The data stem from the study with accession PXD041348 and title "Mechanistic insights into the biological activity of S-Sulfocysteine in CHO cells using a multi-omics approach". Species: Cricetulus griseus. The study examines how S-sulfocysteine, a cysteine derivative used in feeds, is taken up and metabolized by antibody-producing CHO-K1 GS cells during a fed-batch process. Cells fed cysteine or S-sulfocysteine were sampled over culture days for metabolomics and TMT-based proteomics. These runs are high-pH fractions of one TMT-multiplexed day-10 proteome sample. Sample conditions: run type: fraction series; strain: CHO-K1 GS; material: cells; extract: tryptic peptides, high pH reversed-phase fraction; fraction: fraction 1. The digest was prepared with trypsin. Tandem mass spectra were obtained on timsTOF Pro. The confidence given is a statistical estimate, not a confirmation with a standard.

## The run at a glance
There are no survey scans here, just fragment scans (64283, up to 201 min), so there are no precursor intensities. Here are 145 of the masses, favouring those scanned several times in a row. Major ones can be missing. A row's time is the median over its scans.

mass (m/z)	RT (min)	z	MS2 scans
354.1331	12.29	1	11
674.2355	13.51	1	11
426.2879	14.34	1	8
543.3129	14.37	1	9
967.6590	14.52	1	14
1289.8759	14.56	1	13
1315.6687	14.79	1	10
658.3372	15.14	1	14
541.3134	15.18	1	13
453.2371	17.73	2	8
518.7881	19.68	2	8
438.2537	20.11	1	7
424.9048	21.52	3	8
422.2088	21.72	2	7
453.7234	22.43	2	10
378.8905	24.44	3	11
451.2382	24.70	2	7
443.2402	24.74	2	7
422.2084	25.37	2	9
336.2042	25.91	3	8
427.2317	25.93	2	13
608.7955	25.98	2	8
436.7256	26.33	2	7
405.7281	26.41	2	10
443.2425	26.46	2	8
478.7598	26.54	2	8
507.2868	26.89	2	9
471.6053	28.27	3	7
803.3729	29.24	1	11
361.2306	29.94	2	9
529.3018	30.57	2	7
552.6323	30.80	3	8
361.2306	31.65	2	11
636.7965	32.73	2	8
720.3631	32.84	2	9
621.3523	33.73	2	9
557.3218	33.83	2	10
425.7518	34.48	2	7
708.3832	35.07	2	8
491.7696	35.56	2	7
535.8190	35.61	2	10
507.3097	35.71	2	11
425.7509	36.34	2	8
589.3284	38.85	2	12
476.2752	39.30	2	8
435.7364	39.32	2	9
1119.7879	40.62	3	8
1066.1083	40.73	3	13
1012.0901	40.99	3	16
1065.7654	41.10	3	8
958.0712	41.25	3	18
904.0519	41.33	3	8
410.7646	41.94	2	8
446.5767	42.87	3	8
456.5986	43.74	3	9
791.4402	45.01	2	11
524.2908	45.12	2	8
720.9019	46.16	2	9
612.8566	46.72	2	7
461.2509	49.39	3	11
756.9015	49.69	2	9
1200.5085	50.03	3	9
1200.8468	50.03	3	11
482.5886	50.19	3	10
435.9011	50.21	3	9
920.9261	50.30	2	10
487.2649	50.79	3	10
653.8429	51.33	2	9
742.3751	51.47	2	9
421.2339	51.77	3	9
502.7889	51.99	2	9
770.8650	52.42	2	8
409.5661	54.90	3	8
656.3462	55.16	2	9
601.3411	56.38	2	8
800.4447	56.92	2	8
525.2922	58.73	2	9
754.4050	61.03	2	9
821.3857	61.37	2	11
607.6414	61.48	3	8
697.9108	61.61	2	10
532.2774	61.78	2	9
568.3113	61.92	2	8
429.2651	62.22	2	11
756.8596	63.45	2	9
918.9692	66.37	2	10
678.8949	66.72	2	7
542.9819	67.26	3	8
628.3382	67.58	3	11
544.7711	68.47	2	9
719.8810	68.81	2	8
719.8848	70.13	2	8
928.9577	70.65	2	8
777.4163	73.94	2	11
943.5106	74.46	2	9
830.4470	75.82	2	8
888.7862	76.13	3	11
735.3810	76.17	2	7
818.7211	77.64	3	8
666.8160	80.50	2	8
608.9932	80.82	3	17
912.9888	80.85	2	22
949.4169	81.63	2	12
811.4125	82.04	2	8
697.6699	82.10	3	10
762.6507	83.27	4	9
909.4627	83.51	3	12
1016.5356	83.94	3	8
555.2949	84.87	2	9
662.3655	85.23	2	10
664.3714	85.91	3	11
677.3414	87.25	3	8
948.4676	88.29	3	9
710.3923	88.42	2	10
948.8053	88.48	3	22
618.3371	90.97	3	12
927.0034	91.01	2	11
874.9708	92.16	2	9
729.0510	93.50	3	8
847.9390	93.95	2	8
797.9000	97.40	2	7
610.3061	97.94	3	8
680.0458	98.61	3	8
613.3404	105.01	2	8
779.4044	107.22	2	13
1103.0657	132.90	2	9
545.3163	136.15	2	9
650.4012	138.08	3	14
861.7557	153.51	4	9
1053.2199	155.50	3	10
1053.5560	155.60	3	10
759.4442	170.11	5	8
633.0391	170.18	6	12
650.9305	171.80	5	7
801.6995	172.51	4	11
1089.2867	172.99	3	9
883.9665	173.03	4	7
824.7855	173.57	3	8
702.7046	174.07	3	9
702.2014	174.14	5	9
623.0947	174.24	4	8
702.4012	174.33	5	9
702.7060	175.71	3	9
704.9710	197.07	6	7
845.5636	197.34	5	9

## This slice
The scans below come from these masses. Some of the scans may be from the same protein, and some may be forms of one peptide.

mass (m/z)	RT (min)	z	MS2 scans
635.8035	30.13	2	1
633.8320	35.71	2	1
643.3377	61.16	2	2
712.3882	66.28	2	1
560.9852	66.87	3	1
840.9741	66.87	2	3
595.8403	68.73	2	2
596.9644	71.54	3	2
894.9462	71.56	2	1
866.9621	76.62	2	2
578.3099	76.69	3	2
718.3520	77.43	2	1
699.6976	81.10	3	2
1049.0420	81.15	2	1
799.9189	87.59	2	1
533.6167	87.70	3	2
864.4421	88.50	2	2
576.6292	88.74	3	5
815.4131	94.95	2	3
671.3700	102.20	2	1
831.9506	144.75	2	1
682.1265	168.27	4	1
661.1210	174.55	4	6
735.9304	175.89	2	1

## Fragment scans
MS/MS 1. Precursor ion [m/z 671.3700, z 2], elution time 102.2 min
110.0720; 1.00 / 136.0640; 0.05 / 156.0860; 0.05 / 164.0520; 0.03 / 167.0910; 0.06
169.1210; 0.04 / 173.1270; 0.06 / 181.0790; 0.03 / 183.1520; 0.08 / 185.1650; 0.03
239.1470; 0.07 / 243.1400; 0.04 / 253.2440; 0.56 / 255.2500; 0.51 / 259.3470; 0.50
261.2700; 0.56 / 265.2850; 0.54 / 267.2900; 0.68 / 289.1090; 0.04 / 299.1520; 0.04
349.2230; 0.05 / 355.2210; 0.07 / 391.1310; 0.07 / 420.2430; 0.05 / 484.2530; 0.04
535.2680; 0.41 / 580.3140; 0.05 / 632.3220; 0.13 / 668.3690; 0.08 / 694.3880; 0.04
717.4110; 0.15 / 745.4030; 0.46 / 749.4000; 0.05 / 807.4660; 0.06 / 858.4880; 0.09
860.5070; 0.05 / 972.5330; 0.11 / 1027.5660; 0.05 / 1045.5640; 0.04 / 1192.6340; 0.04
Assignment: [TMTpro]-DDPIINTHL
Chance of being right: 0.99
Close rivals: none
Source protein: 26S proteasome non-ATPase regulatory subunit 11 (Psmd11, A0A8C2M5J1)
Fragment matches:
- 110.0720: H immonium
- 420.2430: b1
- 484.2530: y4
- 535.2680: b2
- 580.3140: y5-NH3
- 632.3220: b3
- 717.4110: a4
- 745.4030: b4
- 807.4660: y7
- 858.4880: b5
- 972.5330: b6
- 1192.6340: b8-H2O

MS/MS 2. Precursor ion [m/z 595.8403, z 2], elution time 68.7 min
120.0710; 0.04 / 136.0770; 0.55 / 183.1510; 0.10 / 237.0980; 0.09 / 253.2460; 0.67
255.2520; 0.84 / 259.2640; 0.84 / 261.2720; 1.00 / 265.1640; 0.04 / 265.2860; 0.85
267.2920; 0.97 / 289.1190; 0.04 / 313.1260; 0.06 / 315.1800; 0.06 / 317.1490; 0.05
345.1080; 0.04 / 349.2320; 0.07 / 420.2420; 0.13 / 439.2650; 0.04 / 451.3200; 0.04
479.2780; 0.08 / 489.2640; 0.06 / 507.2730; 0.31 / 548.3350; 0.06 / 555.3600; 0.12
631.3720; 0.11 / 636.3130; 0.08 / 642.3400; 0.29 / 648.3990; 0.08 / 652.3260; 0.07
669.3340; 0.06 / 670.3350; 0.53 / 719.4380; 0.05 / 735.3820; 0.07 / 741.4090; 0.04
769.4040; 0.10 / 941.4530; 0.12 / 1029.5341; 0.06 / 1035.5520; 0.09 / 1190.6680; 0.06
Assignment: [TMTpro]-TDDVPLAR
Chance of being right: 0.90
Close rivals: none
Source protein: Importin-4 isoform X1 (Ipo4, A0A9J7HGI5)
Fragment matches:
- 439.2650: y4-NH3
- 555.3600: y5
- 636.3130: b3
- 735.3820: b4
- 1190.6680: parent

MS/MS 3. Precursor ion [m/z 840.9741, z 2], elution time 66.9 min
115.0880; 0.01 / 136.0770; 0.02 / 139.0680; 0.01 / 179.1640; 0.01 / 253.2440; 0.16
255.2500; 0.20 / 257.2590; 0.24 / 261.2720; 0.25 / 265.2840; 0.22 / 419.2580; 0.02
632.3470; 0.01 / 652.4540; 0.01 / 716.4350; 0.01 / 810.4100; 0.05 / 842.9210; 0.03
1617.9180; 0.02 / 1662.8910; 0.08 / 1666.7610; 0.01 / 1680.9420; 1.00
Assignment: [TMTpro]-NPQQEESLK[TMTpro]
Chance of being right: 0.60
Close rivals: none
Source protein: BAG family molecular chaperone regulator 2 (Bag2, A0A8C2QND5), if the peptide is right
Fragment matches:
- 419.2580: b1
- 1680.9420: parent

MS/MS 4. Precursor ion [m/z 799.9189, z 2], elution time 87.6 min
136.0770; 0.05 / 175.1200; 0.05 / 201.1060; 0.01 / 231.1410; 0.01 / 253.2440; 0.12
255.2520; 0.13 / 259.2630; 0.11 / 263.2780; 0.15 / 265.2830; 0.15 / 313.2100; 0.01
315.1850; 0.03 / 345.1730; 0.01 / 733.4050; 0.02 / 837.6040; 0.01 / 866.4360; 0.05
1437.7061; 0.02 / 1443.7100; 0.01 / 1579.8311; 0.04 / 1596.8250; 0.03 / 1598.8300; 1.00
Assignment: [TMTpro]-LAEDGYSGVEVR
Chance of being right: 0.60
Close rivals: none
Source protein: Small ribosomal subunit protein uS3 (Rps3, A0A8C2QHB3), if the peptide is right
Fragment matches:
- 136.0770: Y immonium
- 175.1200: y1
- 733.4050: b4
- 866.4360: y8
- 1598.8300: parent

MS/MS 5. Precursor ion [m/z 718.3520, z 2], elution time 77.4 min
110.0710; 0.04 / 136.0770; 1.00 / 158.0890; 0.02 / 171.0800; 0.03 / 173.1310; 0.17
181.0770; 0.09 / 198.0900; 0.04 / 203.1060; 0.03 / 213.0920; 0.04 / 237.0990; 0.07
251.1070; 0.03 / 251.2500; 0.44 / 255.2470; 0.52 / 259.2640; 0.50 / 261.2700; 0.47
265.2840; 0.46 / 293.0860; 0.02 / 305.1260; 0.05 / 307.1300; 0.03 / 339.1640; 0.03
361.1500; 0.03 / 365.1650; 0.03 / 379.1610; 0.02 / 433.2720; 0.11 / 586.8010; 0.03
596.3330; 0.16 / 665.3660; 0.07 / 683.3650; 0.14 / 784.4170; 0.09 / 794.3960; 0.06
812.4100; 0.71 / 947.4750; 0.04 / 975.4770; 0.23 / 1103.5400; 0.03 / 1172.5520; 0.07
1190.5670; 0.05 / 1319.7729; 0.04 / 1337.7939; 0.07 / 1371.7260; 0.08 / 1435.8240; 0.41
Assignment: [TMTpro]-QYSEYQSIN
Chance of being right: 0.99
Close rivals: none
Source protein: Glycosylated lysosomal membrane protein (Glmp, G3HG87)
Fragment matches:
- 136.0770: Y immonium
- 361.1500: int(YQS-H2O)
- 379.1610: int(YQS)
- 433.2720: b1
- 596.3330: b2
- 665.3660: b3-H2O
- 683.3650: b3
- 784.4170: a4
- 794.3960: b4-H2O
- 812.4100: b4
- 947.4750: a5
- 975.4770: b5
- 1103.5400: b6
- 1172.5520: b7-H2O
- 1190.5670: b7

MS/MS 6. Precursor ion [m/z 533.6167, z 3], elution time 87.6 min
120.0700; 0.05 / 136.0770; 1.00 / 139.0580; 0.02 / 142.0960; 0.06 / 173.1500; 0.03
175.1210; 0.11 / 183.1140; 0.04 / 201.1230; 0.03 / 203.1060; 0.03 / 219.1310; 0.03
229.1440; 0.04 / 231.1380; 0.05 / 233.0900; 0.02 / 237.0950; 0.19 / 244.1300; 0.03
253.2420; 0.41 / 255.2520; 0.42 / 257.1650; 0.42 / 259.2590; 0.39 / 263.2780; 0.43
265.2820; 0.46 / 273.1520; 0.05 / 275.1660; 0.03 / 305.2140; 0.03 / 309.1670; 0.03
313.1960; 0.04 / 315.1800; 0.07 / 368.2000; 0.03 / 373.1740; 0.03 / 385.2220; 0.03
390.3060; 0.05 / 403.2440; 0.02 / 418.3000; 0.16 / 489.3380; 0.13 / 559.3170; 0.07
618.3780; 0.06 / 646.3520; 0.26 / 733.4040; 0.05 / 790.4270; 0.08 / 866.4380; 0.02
Assignment: [TMTpro]-LAEDGYSGVEVR
Chance of being right: 0.99
Close rivals: none
Source protein: Small ribosomal subunit protein uS3 (Rps3, A0A8C2QHB3)
Fragment matches:
- 136.0770: Y immonium
- 175.1210: y1
- 244.1300: int(SGV)
- 257.1650: y2-NH3
- 305.2140: cleaved tag
- 373.1740: int(SGVE)
- 385.2220: y3-H2O
- 390.3060: a1
- 418.3000: b1
- 489.3380: b2
- 559.3170: y5
- 618.3780: b3
- 646.3520: y6
- 733.4040: b4
- 790.4270: b5
- 866.4380: y8

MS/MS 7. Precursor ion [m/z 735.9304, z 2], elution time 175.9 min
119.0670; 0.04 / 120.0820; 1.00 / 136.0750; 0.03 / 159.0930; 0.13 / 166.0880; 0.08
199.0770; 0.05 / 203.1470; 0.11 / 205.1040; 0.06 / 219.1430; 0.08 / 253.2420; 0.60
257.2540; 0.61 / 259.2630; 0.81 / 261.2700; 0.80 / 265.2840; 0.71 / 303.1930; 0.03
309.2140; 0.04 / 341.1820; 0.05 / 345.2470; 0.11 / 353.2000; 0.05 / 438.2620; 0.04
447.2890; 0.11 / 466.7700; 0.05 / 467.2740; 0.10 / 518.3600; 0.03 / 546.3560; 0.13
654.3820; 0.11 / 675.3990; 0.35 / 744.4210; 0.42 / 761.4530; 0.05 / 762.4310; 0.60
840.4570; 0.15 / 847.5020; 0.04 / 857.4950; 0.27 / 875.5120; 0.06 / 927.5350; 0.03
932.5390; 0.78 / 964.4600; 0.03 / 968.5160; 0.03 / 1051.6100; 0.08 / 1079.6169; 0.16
Assignment: [TMTpro]-AAVESLGFILF
Chance of being right: 0.99
Close rivals: none
Source protein: 26S proteasome non-ATPase regulatory subunit 1 (LOC100760261, A0A8C2MWM2)
Fragment matches:
- 120.0820: F immonium
- 166.0880: y1
- 447.2890: b2
- 518.3600: a3
- 546.3560: b3
- 675.3990: b4
- 744.4210: b5-H2O
- 762.4310: b5
- 857.4950: b6-H2O
- 875.5120: b6
- 932.5390: b7
- 1051.6100: a8
- 1079.6169: b8

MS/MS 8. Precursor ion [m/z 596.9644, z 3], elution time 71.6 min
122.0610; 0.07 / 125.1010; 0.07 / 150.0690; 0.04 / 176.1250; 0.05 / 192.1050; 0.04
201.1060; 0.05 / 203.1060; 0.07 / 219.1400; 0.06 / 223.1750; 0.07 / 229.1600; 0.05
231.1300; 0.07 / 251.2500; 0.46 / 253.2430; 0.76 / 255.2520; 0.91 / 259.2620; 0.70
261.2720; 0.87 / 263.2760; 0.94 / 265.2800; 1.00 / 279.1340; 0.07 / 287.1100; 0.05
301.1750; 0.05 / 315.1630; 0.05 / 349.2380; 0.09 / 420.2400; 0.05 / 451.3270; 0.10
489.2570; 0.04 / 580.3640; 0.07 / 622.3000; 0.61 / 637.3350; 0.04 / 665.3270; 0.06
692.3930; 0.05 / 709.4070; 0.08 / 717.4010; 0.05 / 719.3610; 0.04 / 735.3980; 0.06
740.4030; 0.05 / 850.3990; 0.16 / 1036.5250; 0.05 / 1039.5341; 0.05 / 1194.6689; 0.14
Assignment: [TMTpro]-DSDPMETEEK[TMTpro]
Chance of being right: 0.90
Close rivals: none
Source protein: 26S proteasome non-ATPase regulatory subunit 1 (LOC100760261, A0A8C2MWM2)
Fragment matches:
- 420.2400: b1
- 451.3270: y1
- 489.2570: b2-H2O
- 580.3640: y2
- 622.3000: b3
- 709.4070: y3
- 719.3610: b4
- 850.3990: b5

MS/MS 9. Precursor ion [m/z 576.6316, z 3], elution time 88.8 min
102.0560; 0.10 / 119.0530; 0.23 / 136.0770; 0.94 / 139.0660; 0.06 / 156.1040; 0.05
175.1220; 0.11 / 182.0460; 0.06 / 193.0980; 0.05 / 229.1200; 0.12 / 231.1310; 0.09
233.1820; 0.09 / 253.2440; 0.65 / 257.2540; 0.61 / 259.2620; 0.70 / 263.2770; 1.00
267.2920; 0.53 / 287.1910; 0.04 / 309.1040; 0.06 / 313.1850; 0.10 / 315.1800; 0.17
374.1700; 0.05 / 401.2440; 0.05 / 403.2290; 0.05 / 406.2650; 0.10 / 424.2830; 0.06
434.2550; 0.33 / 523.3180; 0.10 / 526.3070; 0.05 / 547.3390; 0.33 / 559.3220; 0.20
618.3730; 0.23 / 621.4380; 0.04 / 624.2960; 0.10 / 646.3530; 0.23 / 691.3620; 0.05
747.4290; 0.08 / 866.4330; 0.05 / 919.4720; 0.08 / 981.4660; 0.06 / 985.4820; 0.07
Relative to scan 6, the neutral mass is about 129.04 Da heavier. Shared peaks include scan 6's y1, y5, y6 and y8. Moved by the same mass: scan 6's b1 to 547.3390 (b2 here), b2 to 618.3730 (b3 here), b3 to 747.4290 (b4 here), b5 to 919.4720 (b6 here).
Assignment: [TMTpro]-ELAEDGYSGVEVR
Chance of being right: 0.99
Close rivals: none
Source protein: Small ribosomal subunit protein uS3 (Rps3, A0A8C2QHB3)
Fragment matches:
- 102.0560: E immonium
- 136.0770: Y immonium
- 175.1220: y1
- 403.2290: y3
- 406.2650: a1
- 434.2550: b1
- 547.3390: b2
- 559.3220: y5
- 618.3730: b3
- 646.3530: y6
- 747.4290: b4
- 866.4330: y8
- 919.4720: b6
- 981.4660: y9

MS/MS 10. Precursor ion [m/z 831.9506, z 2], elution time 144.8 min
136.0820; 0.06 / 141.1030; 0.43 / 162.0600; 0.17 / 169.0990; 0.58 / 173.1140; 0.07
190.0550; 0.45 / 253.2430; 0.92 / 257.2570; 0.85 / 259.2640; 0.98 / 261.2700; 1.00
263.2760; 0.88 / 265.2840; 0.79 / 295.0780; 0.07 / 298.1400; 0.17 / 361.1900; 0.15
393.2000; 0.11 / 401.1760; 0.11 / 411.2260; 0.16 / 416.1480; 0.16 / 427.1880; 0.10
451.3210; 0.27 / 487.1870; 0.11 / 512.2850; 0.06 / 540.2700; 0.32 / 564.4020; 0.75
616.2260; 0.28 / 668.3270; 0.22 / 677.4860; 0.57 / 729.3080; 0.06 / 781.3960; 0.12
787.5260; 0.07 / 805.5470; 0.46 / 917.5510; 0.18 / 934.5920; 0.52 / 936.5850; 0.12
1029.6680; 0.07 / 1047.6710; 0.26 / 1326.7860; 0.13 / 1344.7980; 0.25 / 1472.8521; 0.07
Assignment: [Acetyl]-M[Oxidation]EPAELEQILK[TMTpro]
Chance of being right: 0.99
Close rivals: none
Source protein: Importin-4 isoform X1 (Ipo4, A0A9J7HGI5)
Fragment matches:
- 162.0600: a1
- 190.0550: b1
- 298.1400: int(EPA)
- 411.2260: int(PAEL)
- 416.1480: b3
- 451.3210: y1
- 487.1870: b4
- 564.4020: y2
- 616.2260: b5
- 668.3270: int(PAELEQ)
- 677.4860: y3
- 729.3080: b6
- 805.5470: y4
- 917.5510: y5-NH3
- 934.5920: y5
- 1029.6680: y6-H2O
- 1047.6710: y6
- 1326.7860: y9-H2O
- 1344.7980: y9

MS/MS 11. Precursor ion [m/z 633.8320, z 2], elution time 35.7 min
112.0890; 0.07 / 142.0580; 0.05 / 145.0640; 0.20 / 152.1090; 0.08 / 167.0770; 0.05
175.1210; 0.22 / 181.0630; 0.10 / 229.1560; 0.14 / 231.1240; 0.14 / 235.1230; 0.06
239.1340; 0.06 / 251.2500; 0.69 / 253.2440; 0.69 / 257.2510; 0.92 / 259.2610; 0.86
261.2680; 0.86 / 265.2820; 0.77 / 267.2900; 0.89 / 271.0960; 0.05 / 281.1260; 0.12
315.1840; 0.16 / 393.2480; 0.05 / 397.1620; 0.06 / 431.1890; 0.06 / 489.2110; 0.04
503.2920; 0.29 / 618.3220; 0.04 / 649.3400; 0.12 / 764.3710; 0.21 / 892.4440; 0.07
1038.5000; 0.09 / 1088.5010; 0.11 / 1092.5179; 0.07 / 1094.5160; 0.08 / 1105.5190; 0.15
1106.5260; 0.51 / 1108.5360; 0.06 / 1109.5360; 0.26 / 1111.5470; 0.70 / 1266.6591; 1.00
Assignment: [TMTpro]-SQEDQLSR
Chance of being right: 0.70
Close rivals: none
Source protein: Charged multivesicular body protein 1a (Chmp1a, A0A9J7FR95), if the peptide is right
Fragment matches:
- 175.1210: y1
- 503.2920: y4
- 618.3220: y5
- 649.3400: b3
- 764.3710: b4
- 892.4440: b5
- 1266.6591: parent

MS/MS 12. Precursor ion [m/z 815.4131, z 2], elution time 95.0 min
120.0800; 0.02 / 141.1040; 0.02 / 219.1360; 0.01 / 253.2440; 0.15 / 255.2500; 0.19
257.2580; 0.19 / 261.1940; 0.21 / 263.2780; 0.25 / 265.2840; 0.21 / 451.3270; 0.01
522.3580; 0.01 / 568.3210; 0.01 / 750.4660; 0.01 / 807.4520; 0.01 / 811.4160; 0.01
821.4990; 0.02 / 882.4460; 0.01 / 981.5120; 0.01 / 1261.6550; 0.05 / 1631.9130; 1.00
Assignment: [Acetyl]-ASPAPPAADELPGPAAR
Chance of being right: 0.60
Close rivals: none
Source protein: G-protein-signaling modulator 1 (Gpsm1, A0A8C2LX11), if the peptide is right
Fragment matches:
- 568.3210: y6
- 1261.6550: y13

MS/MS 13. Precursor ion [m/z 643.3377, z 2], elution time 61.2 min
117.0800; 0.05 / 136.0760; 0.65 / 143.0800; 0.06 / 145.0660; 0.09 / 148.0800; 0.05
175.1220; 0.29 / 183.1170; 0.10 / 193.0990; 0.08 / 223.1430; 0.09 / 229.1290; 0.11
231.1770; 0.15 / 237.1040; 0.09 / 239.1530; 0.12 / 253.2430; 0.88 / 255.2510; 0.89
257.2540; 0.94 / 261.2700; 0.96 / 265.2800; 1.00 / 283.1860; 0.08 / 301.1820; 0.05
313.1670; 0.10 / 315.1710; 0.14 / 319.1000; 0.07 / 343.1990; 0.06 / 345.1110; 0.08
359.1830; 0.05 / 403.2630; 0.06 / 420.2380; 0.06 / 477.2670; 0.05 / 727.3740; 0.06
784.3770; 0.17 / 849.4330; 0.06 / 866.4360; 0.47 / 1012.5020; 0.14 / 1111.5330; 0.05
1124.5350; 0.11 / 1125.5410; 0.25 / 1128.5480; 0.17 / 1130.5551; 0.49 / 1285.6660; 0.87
Relative to scan 6, this peptide measures about 313.17 Da lighter. The peaks in common include that scan's y1 and y8. Moved by the same mass: that scan's b4 to 420.2380 (b1 here), b5 to 477.2670 (b2 here).
Assignment: [TMTpro]-DGYSGVEVR
Chance of being right: 0.98
Close rivals: none
Source protein: Small ribosomal subunit protein uS3 (Rps3, A0A8C2QHB3)
Fragment matches:
- 136.0760: Y immonium
- 175.1220: y1
- 315.1710: y6-NH3^2
- 420.2380: b1
- 477.2670: b2
- 784.3770: b5
- 866.4360: y8
- 1012.5020: b7

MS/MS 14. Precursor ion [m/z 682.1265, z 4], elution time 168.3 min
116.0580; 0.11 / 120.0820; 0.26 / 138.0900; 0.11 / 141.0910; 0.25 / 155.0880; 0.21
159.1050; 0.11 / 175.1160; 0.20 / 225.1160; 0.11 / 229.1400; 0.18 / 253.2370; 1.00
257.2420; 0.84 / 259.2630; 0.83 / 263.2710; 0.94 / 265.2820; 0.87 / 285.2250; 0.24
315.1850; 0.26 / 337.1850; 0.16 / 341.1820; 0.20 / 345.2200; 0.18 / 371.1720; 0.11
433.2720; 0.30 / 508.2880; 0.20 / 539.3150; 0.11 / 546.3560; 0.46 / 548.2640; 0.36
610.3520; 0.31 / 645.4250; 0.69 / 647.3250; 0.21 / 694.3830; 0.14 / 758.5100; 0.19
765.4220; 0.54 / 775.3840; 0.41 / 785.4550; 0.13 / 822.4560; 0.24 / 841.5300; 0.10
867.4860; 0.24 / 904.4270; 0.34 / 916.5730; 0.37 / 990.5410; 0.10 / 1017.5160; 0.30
Assignment: [TMTpro]-SFAVGTLAESIQGLGPASVQFVSR
Chance of being right: 0.90
Close rivals: none
Source protein: Importin-4 isoform X1 (Ipo4, A0A9J7HGI5)
Fragment matches:
- 120.0820: F immonium
- 175.1160: y1
- 508.2880: y4
- 539.3150: b2
- 610.3520: b3
- 822.4560: y7
- 867.4860: b6
- 990.5410: y9
Looks chimeric with: [TMTpro]-QIVLTGILEQVVNC[Carbamidomethyl]R, charge 3, m/z 682.72; its peaks: b2 546.3560, y4 548.2640, b3 645.4250, y5 647.3250, b4 758.5100, y6 775.3840, y7 904.4270, b6 916.5730, y8 1017.5160

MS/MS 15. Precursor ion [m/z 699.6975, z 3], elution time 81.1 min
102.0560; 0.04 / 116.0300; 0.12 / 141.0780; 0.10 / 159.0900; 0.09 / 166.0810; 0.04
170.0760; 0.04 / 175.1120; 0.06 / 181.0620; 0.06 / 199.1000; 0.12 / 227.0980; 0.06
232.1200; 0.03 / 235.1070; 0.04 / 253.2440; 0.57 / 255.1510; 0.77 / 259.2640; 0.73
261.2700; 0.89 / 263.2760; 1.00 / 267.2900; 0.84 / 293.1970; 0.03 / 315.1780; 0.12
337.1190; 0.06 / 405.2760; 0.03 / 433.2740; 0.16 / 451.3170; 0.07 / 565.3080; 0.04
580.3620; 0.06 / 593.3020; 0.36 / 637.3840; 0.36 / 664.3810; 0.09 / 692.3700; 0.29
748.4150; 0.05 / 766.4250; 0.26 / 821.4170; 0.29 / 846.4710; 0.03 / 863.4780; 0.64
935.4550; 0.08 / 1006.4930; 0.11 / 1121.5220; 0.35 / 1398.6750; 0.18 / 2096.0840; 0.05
Assignment: [TMTpro]-QC[Carbamidomethyl]VENADLPEGEK[TMTpro]
Chance of being right: 0.99
Close rivals: none
Source protein: 26S proteasome non-ATPase regulatory subunit 1 (LOC100760261, A0A8C2MWM2)
Fragment matches:
- 102.0560: E immonium
- 405.2760: a1
- 433.2740: b1
- 451.3170: y1
- 565.3080: a2
- 580.3620: y2
- 593.3020: b2
- 637.3840: y3
- 664.3810: a3
- 692.3700: b3
- 748.4150: y4-H2O
- 766.4250: y4
- 821.4170: b4
- 863.4780: y5
- 935.4550: b5
- 1006.4930: b6
- 1121.5220: b7

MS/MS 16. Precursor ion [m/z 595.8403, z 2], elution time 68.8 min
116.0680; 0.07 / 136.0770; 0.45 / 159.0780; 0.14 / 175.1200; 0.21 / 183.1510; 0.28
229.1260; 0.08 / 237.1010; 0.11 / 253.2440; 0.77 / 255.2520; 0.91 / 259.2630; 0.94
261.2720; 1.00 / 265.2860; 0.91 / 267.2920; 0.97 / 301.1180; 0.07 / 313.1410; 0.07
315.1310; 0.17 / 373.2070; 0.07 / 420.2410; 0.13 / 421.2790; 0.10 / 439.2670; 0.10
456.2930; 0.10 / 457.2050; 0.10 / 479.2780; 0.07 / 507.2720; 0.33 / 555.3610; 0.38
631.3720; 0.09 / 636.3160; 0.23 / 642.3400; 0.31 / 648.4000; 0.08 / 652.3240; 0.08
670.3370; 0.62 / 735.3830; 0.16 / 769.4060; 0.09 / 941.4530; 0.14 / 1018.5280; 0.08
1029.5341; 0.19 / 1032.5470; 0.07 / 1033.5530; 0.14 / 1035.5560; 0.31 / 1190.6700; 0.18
The same precursor as scan 2 and at about the same time. Recurring here: that scan's b3, b4 and y5.
Assignment: [TMTpro]-TDDVPLAR
Chance of being right: 0.90
Close rivals: none
Source protein: Importin-4 isoform X1 (Ipo4, A0A9J7HGI5)
Fragment matches:
- 175.1200: y1
- 439.2670: y4-NH3
- 456.2930: y4
- 555.3610: y5
- 636.3160: b3
- 735.3830: b4
- 1190.6700: parent

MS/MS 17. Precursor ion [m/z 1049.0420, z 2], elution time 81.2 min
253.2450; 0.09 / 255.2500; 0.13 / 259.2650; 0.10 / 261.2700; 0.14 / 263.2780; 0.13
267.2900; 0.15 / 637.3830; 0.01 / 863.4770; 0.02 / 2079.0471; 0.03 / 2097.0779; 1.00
Assignment: [TMTpro]-QC[Carbamidomethyl]VENADLPEGEK[TMTpro]
Chance of being right: 0.60
Close rivals: none
Source protein: 26S proteasome non-ATPase regulatory subunit 1 (LOC100760261, A0A8C2MWM2), if the peptide is right
Fragment matches:
- 637.3830: y3
- 863.4770: y5
- 2097.0779: parent

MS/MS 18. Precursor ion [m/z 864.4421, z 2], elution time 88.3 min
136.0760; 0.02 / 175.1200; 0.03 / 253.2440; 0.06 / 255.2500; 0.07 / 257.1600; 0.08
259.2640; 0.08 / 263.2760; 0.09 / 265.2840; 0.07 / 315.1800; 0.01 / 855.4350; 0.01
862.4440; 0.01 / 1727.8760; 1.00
Assignment: [TMTpro]-ELAEDGYSGVEVR
Chance of being right: 0.60
Close rivals: none
Source protein: Small ribosomal subunit protein uS3 (Rps3, A0A8C2QHB3), if the peptide is right
Fragment matches:
- 136.0760: Y immonium
- 175.1200: y1
- 257.1600: y2-NH3
- 855.4350: parent-H2O^2
- 862.4440: b5
- 1727.8760: parent

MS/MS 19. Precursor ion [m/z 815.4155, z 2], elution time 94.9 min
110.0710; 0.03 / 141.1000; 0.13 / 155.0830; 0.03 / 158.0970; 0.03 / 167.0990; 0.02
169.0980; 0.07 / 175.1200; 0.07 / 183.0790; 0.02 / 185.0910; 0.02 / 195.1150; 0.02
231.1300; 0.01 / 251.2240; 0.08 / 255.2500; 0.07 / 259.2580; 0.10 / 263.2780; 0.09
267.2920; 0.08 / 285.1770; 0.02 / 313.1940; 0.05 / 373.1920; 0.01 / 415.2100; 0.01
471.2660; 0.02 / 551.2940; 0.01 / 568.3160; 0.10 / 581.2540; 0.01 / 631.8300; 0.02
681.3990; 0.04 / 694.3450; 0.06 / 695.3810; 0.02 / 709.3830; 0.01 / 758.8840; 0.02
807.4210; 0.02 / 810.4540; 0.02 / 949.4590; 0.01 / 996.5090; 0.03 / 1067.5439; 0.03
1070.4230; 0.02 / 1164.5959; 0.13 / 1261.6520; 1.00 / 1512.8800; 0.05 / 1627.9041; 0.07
Assignment: [Acetyl]-ASPAPPAADELPGPAAR
Chance of being right: 0.99
Close rivals: none
Source protein: G-protein-signaling modulator 1 (Gpsm1, A0A8C2LX11)
Fragment matches:
- 141.1000: int(PA-CO)
- 169.0980: int(PA)
- 175.1200: y1
- 183.0790: b2-H2O
- 185.0910: int(SP)
- 471.2660: y5
- 551.2940: y6-NH3
- 568.3160: y6
- 581.2540: int(PPAADE)
- 681.3990: y7
- 758.8840: y16^2
- 810.4540: y8
- 996.5090: y10
- 1067.5439: y11
- 1164.5959: y12
- 1261.6520: y13

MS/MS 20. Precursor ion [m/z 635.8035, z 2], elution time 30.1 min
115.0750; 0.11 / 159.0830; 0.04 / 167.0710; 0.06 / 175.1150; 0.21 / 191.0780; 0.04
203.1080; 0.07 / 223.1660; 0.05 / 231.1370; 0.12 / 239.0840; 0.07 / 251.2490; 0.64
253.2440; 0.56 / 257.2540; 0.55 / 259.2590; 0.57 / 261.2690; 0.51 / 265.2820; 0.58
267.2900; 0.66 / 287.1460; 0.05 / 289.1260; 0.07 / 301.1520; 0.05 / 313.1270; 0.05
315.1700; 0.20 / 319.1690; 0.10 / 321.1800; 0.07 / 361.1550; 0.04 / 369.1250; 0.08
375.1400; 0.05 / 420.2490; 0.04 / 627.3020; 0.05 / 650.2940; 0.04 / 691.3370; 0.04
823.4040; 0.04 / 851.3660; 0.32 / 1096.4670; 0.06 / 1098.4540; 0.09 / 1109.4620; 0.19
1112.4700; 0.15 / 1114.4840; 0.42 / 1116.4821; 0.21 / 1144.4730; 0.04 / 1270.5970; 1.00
Assignment: [TMTpro]-DMASNEGSR
Chance of being right: 0.90
Close rivals: none
Source protein: RNA-binding protein 10 (I79_004977, G3H3Y6)
Fragment matches:
- 319.1690: y3
- 420.2490: b1
- 627.3020: parent-NH3^2
- 691.3370: b4-H2O
- 823.4040: b5
- 851.3660: y8
- 1270.5970: parent

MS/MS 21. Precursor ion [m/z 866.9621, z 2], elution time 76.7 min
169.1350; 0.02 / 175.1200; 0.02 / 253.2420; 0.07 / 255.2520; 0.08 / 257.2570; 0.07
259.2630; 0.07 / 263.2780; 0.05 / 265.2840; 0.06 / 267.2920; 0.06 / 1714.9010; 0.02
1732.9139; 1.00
Assignment: [TMTpro]-DSAGSAAGGPVEAAIR
Chance of being right: 0.60
Close rivals: none
Source protein: BolA-like protein 1 (Bola1, A0A9J7H901), if the peptide is right
Fragment matches:
- 175.1200: y1
- 1732.9139: parent

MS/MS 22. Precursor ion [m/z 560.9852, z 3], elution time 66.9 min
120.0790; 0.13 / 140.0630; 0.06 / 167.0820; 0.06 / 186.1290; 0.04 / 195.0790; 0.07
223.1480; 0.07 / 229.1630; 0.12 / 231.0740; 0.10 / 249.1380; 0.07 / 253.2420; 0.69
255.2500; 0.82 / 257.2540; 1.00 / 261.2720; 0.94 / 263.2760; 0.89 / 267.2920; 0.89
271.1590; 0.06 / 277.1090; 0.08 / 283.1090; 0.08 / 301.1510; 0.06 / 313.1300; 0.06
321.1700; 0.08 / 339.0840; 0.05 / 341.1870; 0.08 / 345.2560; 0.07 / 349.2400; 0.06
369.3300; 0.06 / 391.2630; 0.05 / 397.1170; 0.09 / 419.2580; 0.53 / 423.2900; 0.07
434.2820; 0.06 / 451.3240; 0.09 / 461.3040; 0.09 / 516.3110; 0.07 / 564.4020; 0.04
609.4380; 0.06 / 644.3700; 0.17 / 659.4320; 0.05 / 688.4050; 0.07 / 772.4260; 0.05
Assignment: [TMTpro]-NPQQEESLK[TMTpro]
Chance of being right: 0.90
Close rivals: none
Source protein: BAG family molecular chaperone regulator 2 (Bag2, A0A8C2QND5)
Fragment matches:
- 391.2630: a1
- 419.2580: b1
- 451.3240: y1
- 516.3110: b2
- 564.4020: y2
- 644.3700: b3
- 772.4260: b4

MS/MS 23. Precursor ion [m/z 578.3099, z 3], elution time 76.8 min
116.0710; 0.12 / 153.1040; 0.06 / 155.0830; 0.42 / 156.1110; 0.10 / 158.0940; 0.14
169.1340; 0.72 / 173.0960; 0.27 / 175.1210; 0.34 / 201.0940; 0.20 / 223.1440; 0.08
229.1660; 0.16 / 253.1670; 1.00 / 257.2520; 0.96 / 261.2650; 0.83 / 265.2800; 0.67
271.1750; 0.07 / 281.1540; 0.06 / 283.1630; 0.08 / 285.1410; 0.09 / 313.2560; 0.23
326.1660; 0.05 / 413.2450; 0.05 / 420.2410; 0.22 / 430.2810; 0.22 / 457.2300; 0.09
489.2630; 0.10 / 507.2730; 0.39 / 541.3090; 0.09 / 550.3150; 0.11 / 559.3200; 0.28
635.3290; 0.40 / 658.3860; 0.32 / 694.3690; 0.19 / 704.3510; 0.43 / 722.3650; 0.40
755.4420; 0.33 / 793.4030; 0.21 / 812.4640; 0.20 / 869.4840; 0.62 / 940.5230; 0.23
Assignment: [TMTpro]-DSAGSAAGGPVEAAIR
Chance of being right: 0.99
Close rivals: none
Source protein: BolA-like protein 1 (Bola1, A0A9J7H901)
Fragment matches:
- 155.0830: int(GP)
- 158.0940: y1-NH3
- 175.1210: y1
- 271.1750: y2-NH3
- 420.2410: b1
- 430.2810: y4
- 489.2630: b2-H2O
- 507.2730: b2
- 541.3090: y5-H2O
- 550.3150: a3
- 559.3200: y5
- 635.3290: b4
- 658.3860: y6
- 694.3690: a5
- 704.3510: b5-H2O
- 722.3650: b5
- 755.4420: y7
- 793.4030: b6
- 812.4640: y8
- 869.4840: y9
- 940.5230: y10

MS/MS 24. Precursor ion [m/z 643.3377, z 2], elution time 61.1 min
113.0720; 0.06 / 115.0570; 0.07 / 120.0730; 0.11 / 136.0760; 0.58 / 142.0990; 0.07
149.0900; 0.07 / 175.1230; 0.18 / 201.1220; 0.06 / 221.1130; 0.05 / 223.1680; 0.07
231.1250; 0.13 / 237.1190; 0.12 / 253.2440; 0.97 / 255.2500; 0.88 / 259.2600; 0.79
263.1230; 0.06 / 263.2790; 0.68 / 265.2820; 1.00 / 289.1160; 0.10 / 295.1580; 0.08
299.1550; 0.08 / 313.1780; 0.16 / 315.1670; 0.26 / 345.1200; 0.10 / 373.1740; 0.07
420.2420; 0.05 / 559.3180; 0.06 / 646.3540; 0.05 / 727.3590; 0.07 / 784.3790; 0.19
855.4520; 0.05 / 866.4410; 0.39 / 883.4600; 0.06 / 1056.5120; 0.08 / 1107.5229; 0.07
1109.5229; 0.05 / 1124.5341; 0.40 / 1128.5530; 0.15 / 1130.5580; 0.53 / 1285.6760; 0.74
The same precursor as scan 13 and at about the same time. Recurring here: scan 13's b1, b5 and y8.
Assignment: [TMTpro]-DGYSGVEVR
Chance of being right: 0.80
Close rivals: none
Source protein: Small ribosomal subunit protein uS3 (Rps3, A0A8C2QHB3), if the peptide is right
Fragment matches:
- 136.0760: Y immonium
- 315.1670: y6-NH3^2
- 420.2420: b1
- 559.3180: y5
- 646.3540: y6
- 727.3590: b4
- 784.3790: b5
- 855.4520: a6
- 866.4410: y8
- 883.4600: b6
- 1285.6760: parent

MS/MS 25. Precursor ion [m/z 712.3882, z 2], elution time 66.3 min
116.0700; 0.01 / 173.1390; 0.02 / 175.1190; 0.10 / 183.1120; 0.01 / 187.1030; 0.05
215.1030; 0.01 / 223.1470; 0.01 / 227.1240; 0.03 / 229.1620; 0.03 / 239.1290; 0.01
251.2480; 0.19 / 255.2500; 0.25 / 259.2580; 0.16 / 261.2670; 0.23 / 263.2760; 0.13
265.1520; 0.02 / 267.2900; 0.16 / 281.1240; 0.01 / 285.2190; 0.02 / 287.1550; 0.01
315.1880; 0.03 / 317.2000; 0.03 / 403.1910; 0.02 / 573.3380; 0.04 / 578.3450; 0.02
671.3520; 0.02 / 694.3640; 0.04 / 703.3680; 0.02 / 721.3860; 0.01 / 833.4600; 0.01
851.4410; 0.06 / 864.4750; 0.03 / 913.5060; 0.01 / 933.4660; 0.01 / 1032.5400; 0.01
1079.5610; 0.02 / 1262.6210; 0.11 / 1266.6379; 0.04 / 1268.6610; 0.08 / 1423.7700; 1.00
Assignment: [TMTpro]-SVSSADVEVAR
Chance of being right: 0.90
Close rivals: none
Source protein: BAR/IMD domain-containing adapter protein 2 (BAIAP2, Q60437)
Fragment matches:
- 175.1190: y1
- 573.3380: y5
- 578.3450: b3
- 851.4410: b6
- 933.4660: y9
- 1032.5400: y10
- 1079.5610: b8
- 1423.7700: parent

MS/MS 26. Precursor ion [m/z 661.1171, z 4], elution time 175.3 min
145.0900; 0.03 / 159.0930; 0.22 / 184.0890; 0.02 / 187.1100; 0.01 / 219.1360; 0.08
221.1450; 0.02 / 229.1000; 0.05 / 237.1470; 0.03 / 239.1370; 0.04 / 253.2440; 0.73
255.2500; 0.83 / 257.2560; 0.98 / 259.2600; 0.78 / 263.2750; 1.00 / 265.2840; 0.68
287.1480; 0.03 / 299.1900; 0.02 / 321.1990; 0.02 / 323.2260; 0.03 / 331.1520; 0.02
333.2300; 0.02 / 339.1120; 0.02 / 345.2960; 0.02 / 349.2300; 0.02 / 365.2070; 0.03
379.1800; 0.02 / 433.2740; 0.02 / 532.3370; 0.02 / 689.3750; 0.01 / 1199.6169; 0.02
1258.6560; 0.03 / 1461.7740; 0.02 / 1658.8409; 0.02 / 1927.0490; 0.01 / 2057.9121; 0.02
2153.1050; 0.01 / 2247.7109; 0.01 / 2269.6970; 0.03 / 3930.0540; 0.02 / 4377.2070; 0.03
Assignment: unknown

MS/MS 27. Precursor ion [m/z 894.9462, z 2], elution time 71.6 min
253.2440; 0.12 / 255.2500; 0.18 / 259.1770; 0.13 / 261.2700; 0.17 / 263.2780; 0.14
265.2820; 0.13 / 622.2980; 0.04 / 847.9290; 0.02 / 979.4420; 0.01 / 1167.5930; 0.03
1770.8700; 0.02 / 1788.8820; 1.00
Assignment: [TMTpro]-DSDPMETEEK[TMTpro]
Chance of being right: 0.60
Close rivals: none
Source protein: 26S proteasome non-ATPase regulatory subunit 1 (LOC100760261, A0A8C2MWM2), if the peptide is right
Fragment matches:
- 622.2980: b3
- 979.4420: b6
- 1167.5930: y7
- 1788.8820: parent

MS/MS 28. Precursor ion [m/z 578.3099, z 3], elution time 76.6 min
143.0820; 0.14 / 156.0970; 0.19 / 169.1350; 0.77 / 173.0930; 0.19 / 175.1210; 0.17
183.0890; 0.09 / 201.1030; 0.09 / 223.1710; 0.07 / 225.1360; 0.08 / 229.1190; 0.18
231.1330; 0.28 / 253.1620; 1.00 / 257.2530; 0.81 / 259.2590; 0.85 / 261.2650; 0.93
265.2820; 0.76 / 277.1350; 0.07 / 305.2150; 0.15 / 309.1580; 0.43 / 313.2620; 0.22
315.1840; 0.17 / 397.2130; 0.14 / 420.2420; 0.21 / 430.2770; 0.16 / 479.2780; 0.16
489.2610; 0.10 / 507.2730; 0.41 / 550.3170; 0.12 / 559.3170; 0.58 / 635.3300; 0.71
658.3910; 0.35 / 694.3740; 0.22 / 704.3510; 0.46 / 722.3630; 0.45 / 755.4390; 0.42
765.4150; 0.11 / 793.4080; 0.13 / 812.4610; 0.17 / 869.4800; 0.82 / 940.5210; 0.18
The same precursor as scan 23 and at about the same time. Shared peaks include scan 23's y1, y4, y5, y6, y7, y8, y9 and y10.
Assignment: [TMTpro]-DSAGSAAGGPVEAAIR
Chance of being right: 0.99
Close rivals: none
Source protein: BolA-like protein 1 (Bola1, A0A9J7H901)
Fragment matches:
- 143.0820: int(AA)
- 175.1210: y1
- 229.1190: int(VE)
- 305.2150: cleaved tag
- 420.2420: b1
- 430.2770: y4
- 479.2780: a2
- 489.2610: b2-H2O
- 507.2730: b2
- 550.3170: a3
- 559.3170: y5
- 635.3300: b4
- 658.3910: y6
- 704.3510: b5-H2O
- 722.3630: b5
- 755.4390: y7
- 793.4080: b6
- 812.4610: y8
- 869.4800: y9
- 940.5210: y10

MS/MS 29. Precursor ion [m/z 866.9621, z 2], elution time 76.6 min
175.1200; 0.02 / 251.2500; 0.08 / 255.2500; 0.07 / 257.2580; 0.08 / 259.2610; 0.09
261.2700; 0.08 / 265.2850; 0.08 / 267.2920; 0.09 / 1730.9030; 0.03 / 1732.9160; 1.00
Assignment: [TMTpro]-DSAGSAAGGPVEAAIR
Chance of being right: 0.60
Close rivals: none
Source protein: BolA-like protein 1 (Bola1, A0A9J7H901), if the peptide is right
Fragment matches:
- 175.1200: y1
- 1732.9160: parent

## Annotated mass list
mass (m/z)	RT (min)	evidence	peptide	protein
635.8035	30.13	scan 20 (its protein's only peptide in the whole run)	[TMTpro]-DMASNEGSR	RNA-binding protein 10 (G3H3Y6) (rests on one peptide)
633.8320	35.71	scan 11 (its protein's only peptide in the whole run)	[TMTpro]-SQEDQLSR (uncertain)	Chmp1a, if the peptide is right (rests on one peptide)
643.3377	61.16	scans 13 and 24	[TMTpro]-DGYSGVEVR	Rps3
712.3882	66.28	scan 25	[TMTpro]-SVSSADVEVAR	BAIAP2
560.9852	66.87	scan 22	[TMTpro]-NPQQEESLK[TMTpro]	Bag2
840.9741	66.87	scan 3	[TMTpro]-NPQQEESLK[TMTpro] (uncertain)	Bag2, if the peptide is right
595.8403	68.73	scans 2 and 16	[TMTpro]-TDDVPLAR	Ipo4
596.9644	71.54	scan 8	[TMTpro]-DSDPMETEEK[TMTpro]	26S proteasome non-ATPase regulatory subunit 1 (A0A8C2MWM2)
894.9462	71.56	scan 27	[TMTpro]-DSDPMETEEK[TMTpro] (uncertain)	26S proteasome non-ATPase regulatory subunit 1 (A0A8C2MWM2), if the peptide is right
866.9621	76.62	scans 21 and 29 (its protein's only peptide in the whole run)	[TMTpro]-DSAGSAAGGPVEAAIR (uncertain)	Bola1, if the peptide is right (rests on one peptide)
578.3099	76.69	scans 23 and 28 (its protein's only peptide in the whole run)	[TMTpro]-DSAGSAAGGPVEAAIR	Bola1 (rests on one peptide)
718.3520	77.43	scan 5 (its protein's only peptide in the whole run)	[TMTpro]-QYSEYQSIN	Glmp (rests on one peptide)
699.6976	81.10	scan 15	[TMTpro]-QC[Carbamidomethyl]VENADLPEGEK[TMTpro]	26S proteasome non-ATPase regulatory subunit 1 (A0A8C2MWM2)
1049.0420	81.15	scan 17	[TMTpro]-QC[Carbamidomethyl]VENADLPEGEK[TMTpro] (uncertain)	26S proteasome non-ATPase regulatory subunit 1 (A0A8C2MWM2), if the peptide is right
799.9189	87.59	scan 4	[TMTpro]-LAEDGYSGVEVR (uncertain)	Rps3, if the peptide is right
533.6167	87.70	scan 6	[TMTpro]-LAEDGYSGVEVR	Rps3
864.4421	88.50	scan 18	[TMTpro]-ELAEDGYSGVEVR (uncertain)	Rps3, if the peptide is right
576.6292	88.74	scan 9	[TMTpro]-ELAEDGYSGVEVR	Rps3
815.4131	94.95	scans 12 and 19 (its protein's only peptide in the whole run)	[Acetyl]-ASPAPPAADELPGPAAR	Gpsm1 (rests on one peptide)
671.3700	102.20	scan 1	[TMTpro]-DDPIINTHL	Psmd11
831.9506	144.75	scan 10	[Acetyl]-M[Oxidation]EPAELEQILK[TMTpro]	Ipo4
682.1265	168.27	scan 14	[TMTpro]-SFAVGTLAESIQGLGPASVQFVSR	Ipo4
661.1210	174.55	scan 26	no label	-
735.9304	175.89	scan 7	[TMTpro]-AAVESLGFILF	26S proteasome non-ATPase regulatory subunit 1 (A0A8C2MWM2)

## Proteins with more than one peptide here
- Scans 2, 10, 14 and 16: 3 peptides of Importin-4 isoform X1 (Ipo4, A0A9J7HGI5). These scans cover residues 1-11, 193-200 and 876-899 of its 1114 residues.
- Scans 6, 9 and 13: 3 peptides of Small ribosomal subunit protein uS3 (Rps3, A0A8C2QHB3). These scans cover residues 66-78 of its 281 residues. Scans 4, 18 and 24 may belong here too.
- Scans 7, 8 and 15: 3 peptides of 26S proteasome non-ATPase regulatory subunit 1 (LOC100760261, A0A8C2MWM2). These scans cover residues 111-123, 293-302 and 617-627 of its 953 residues. Scans 17 and 27 may belong here too.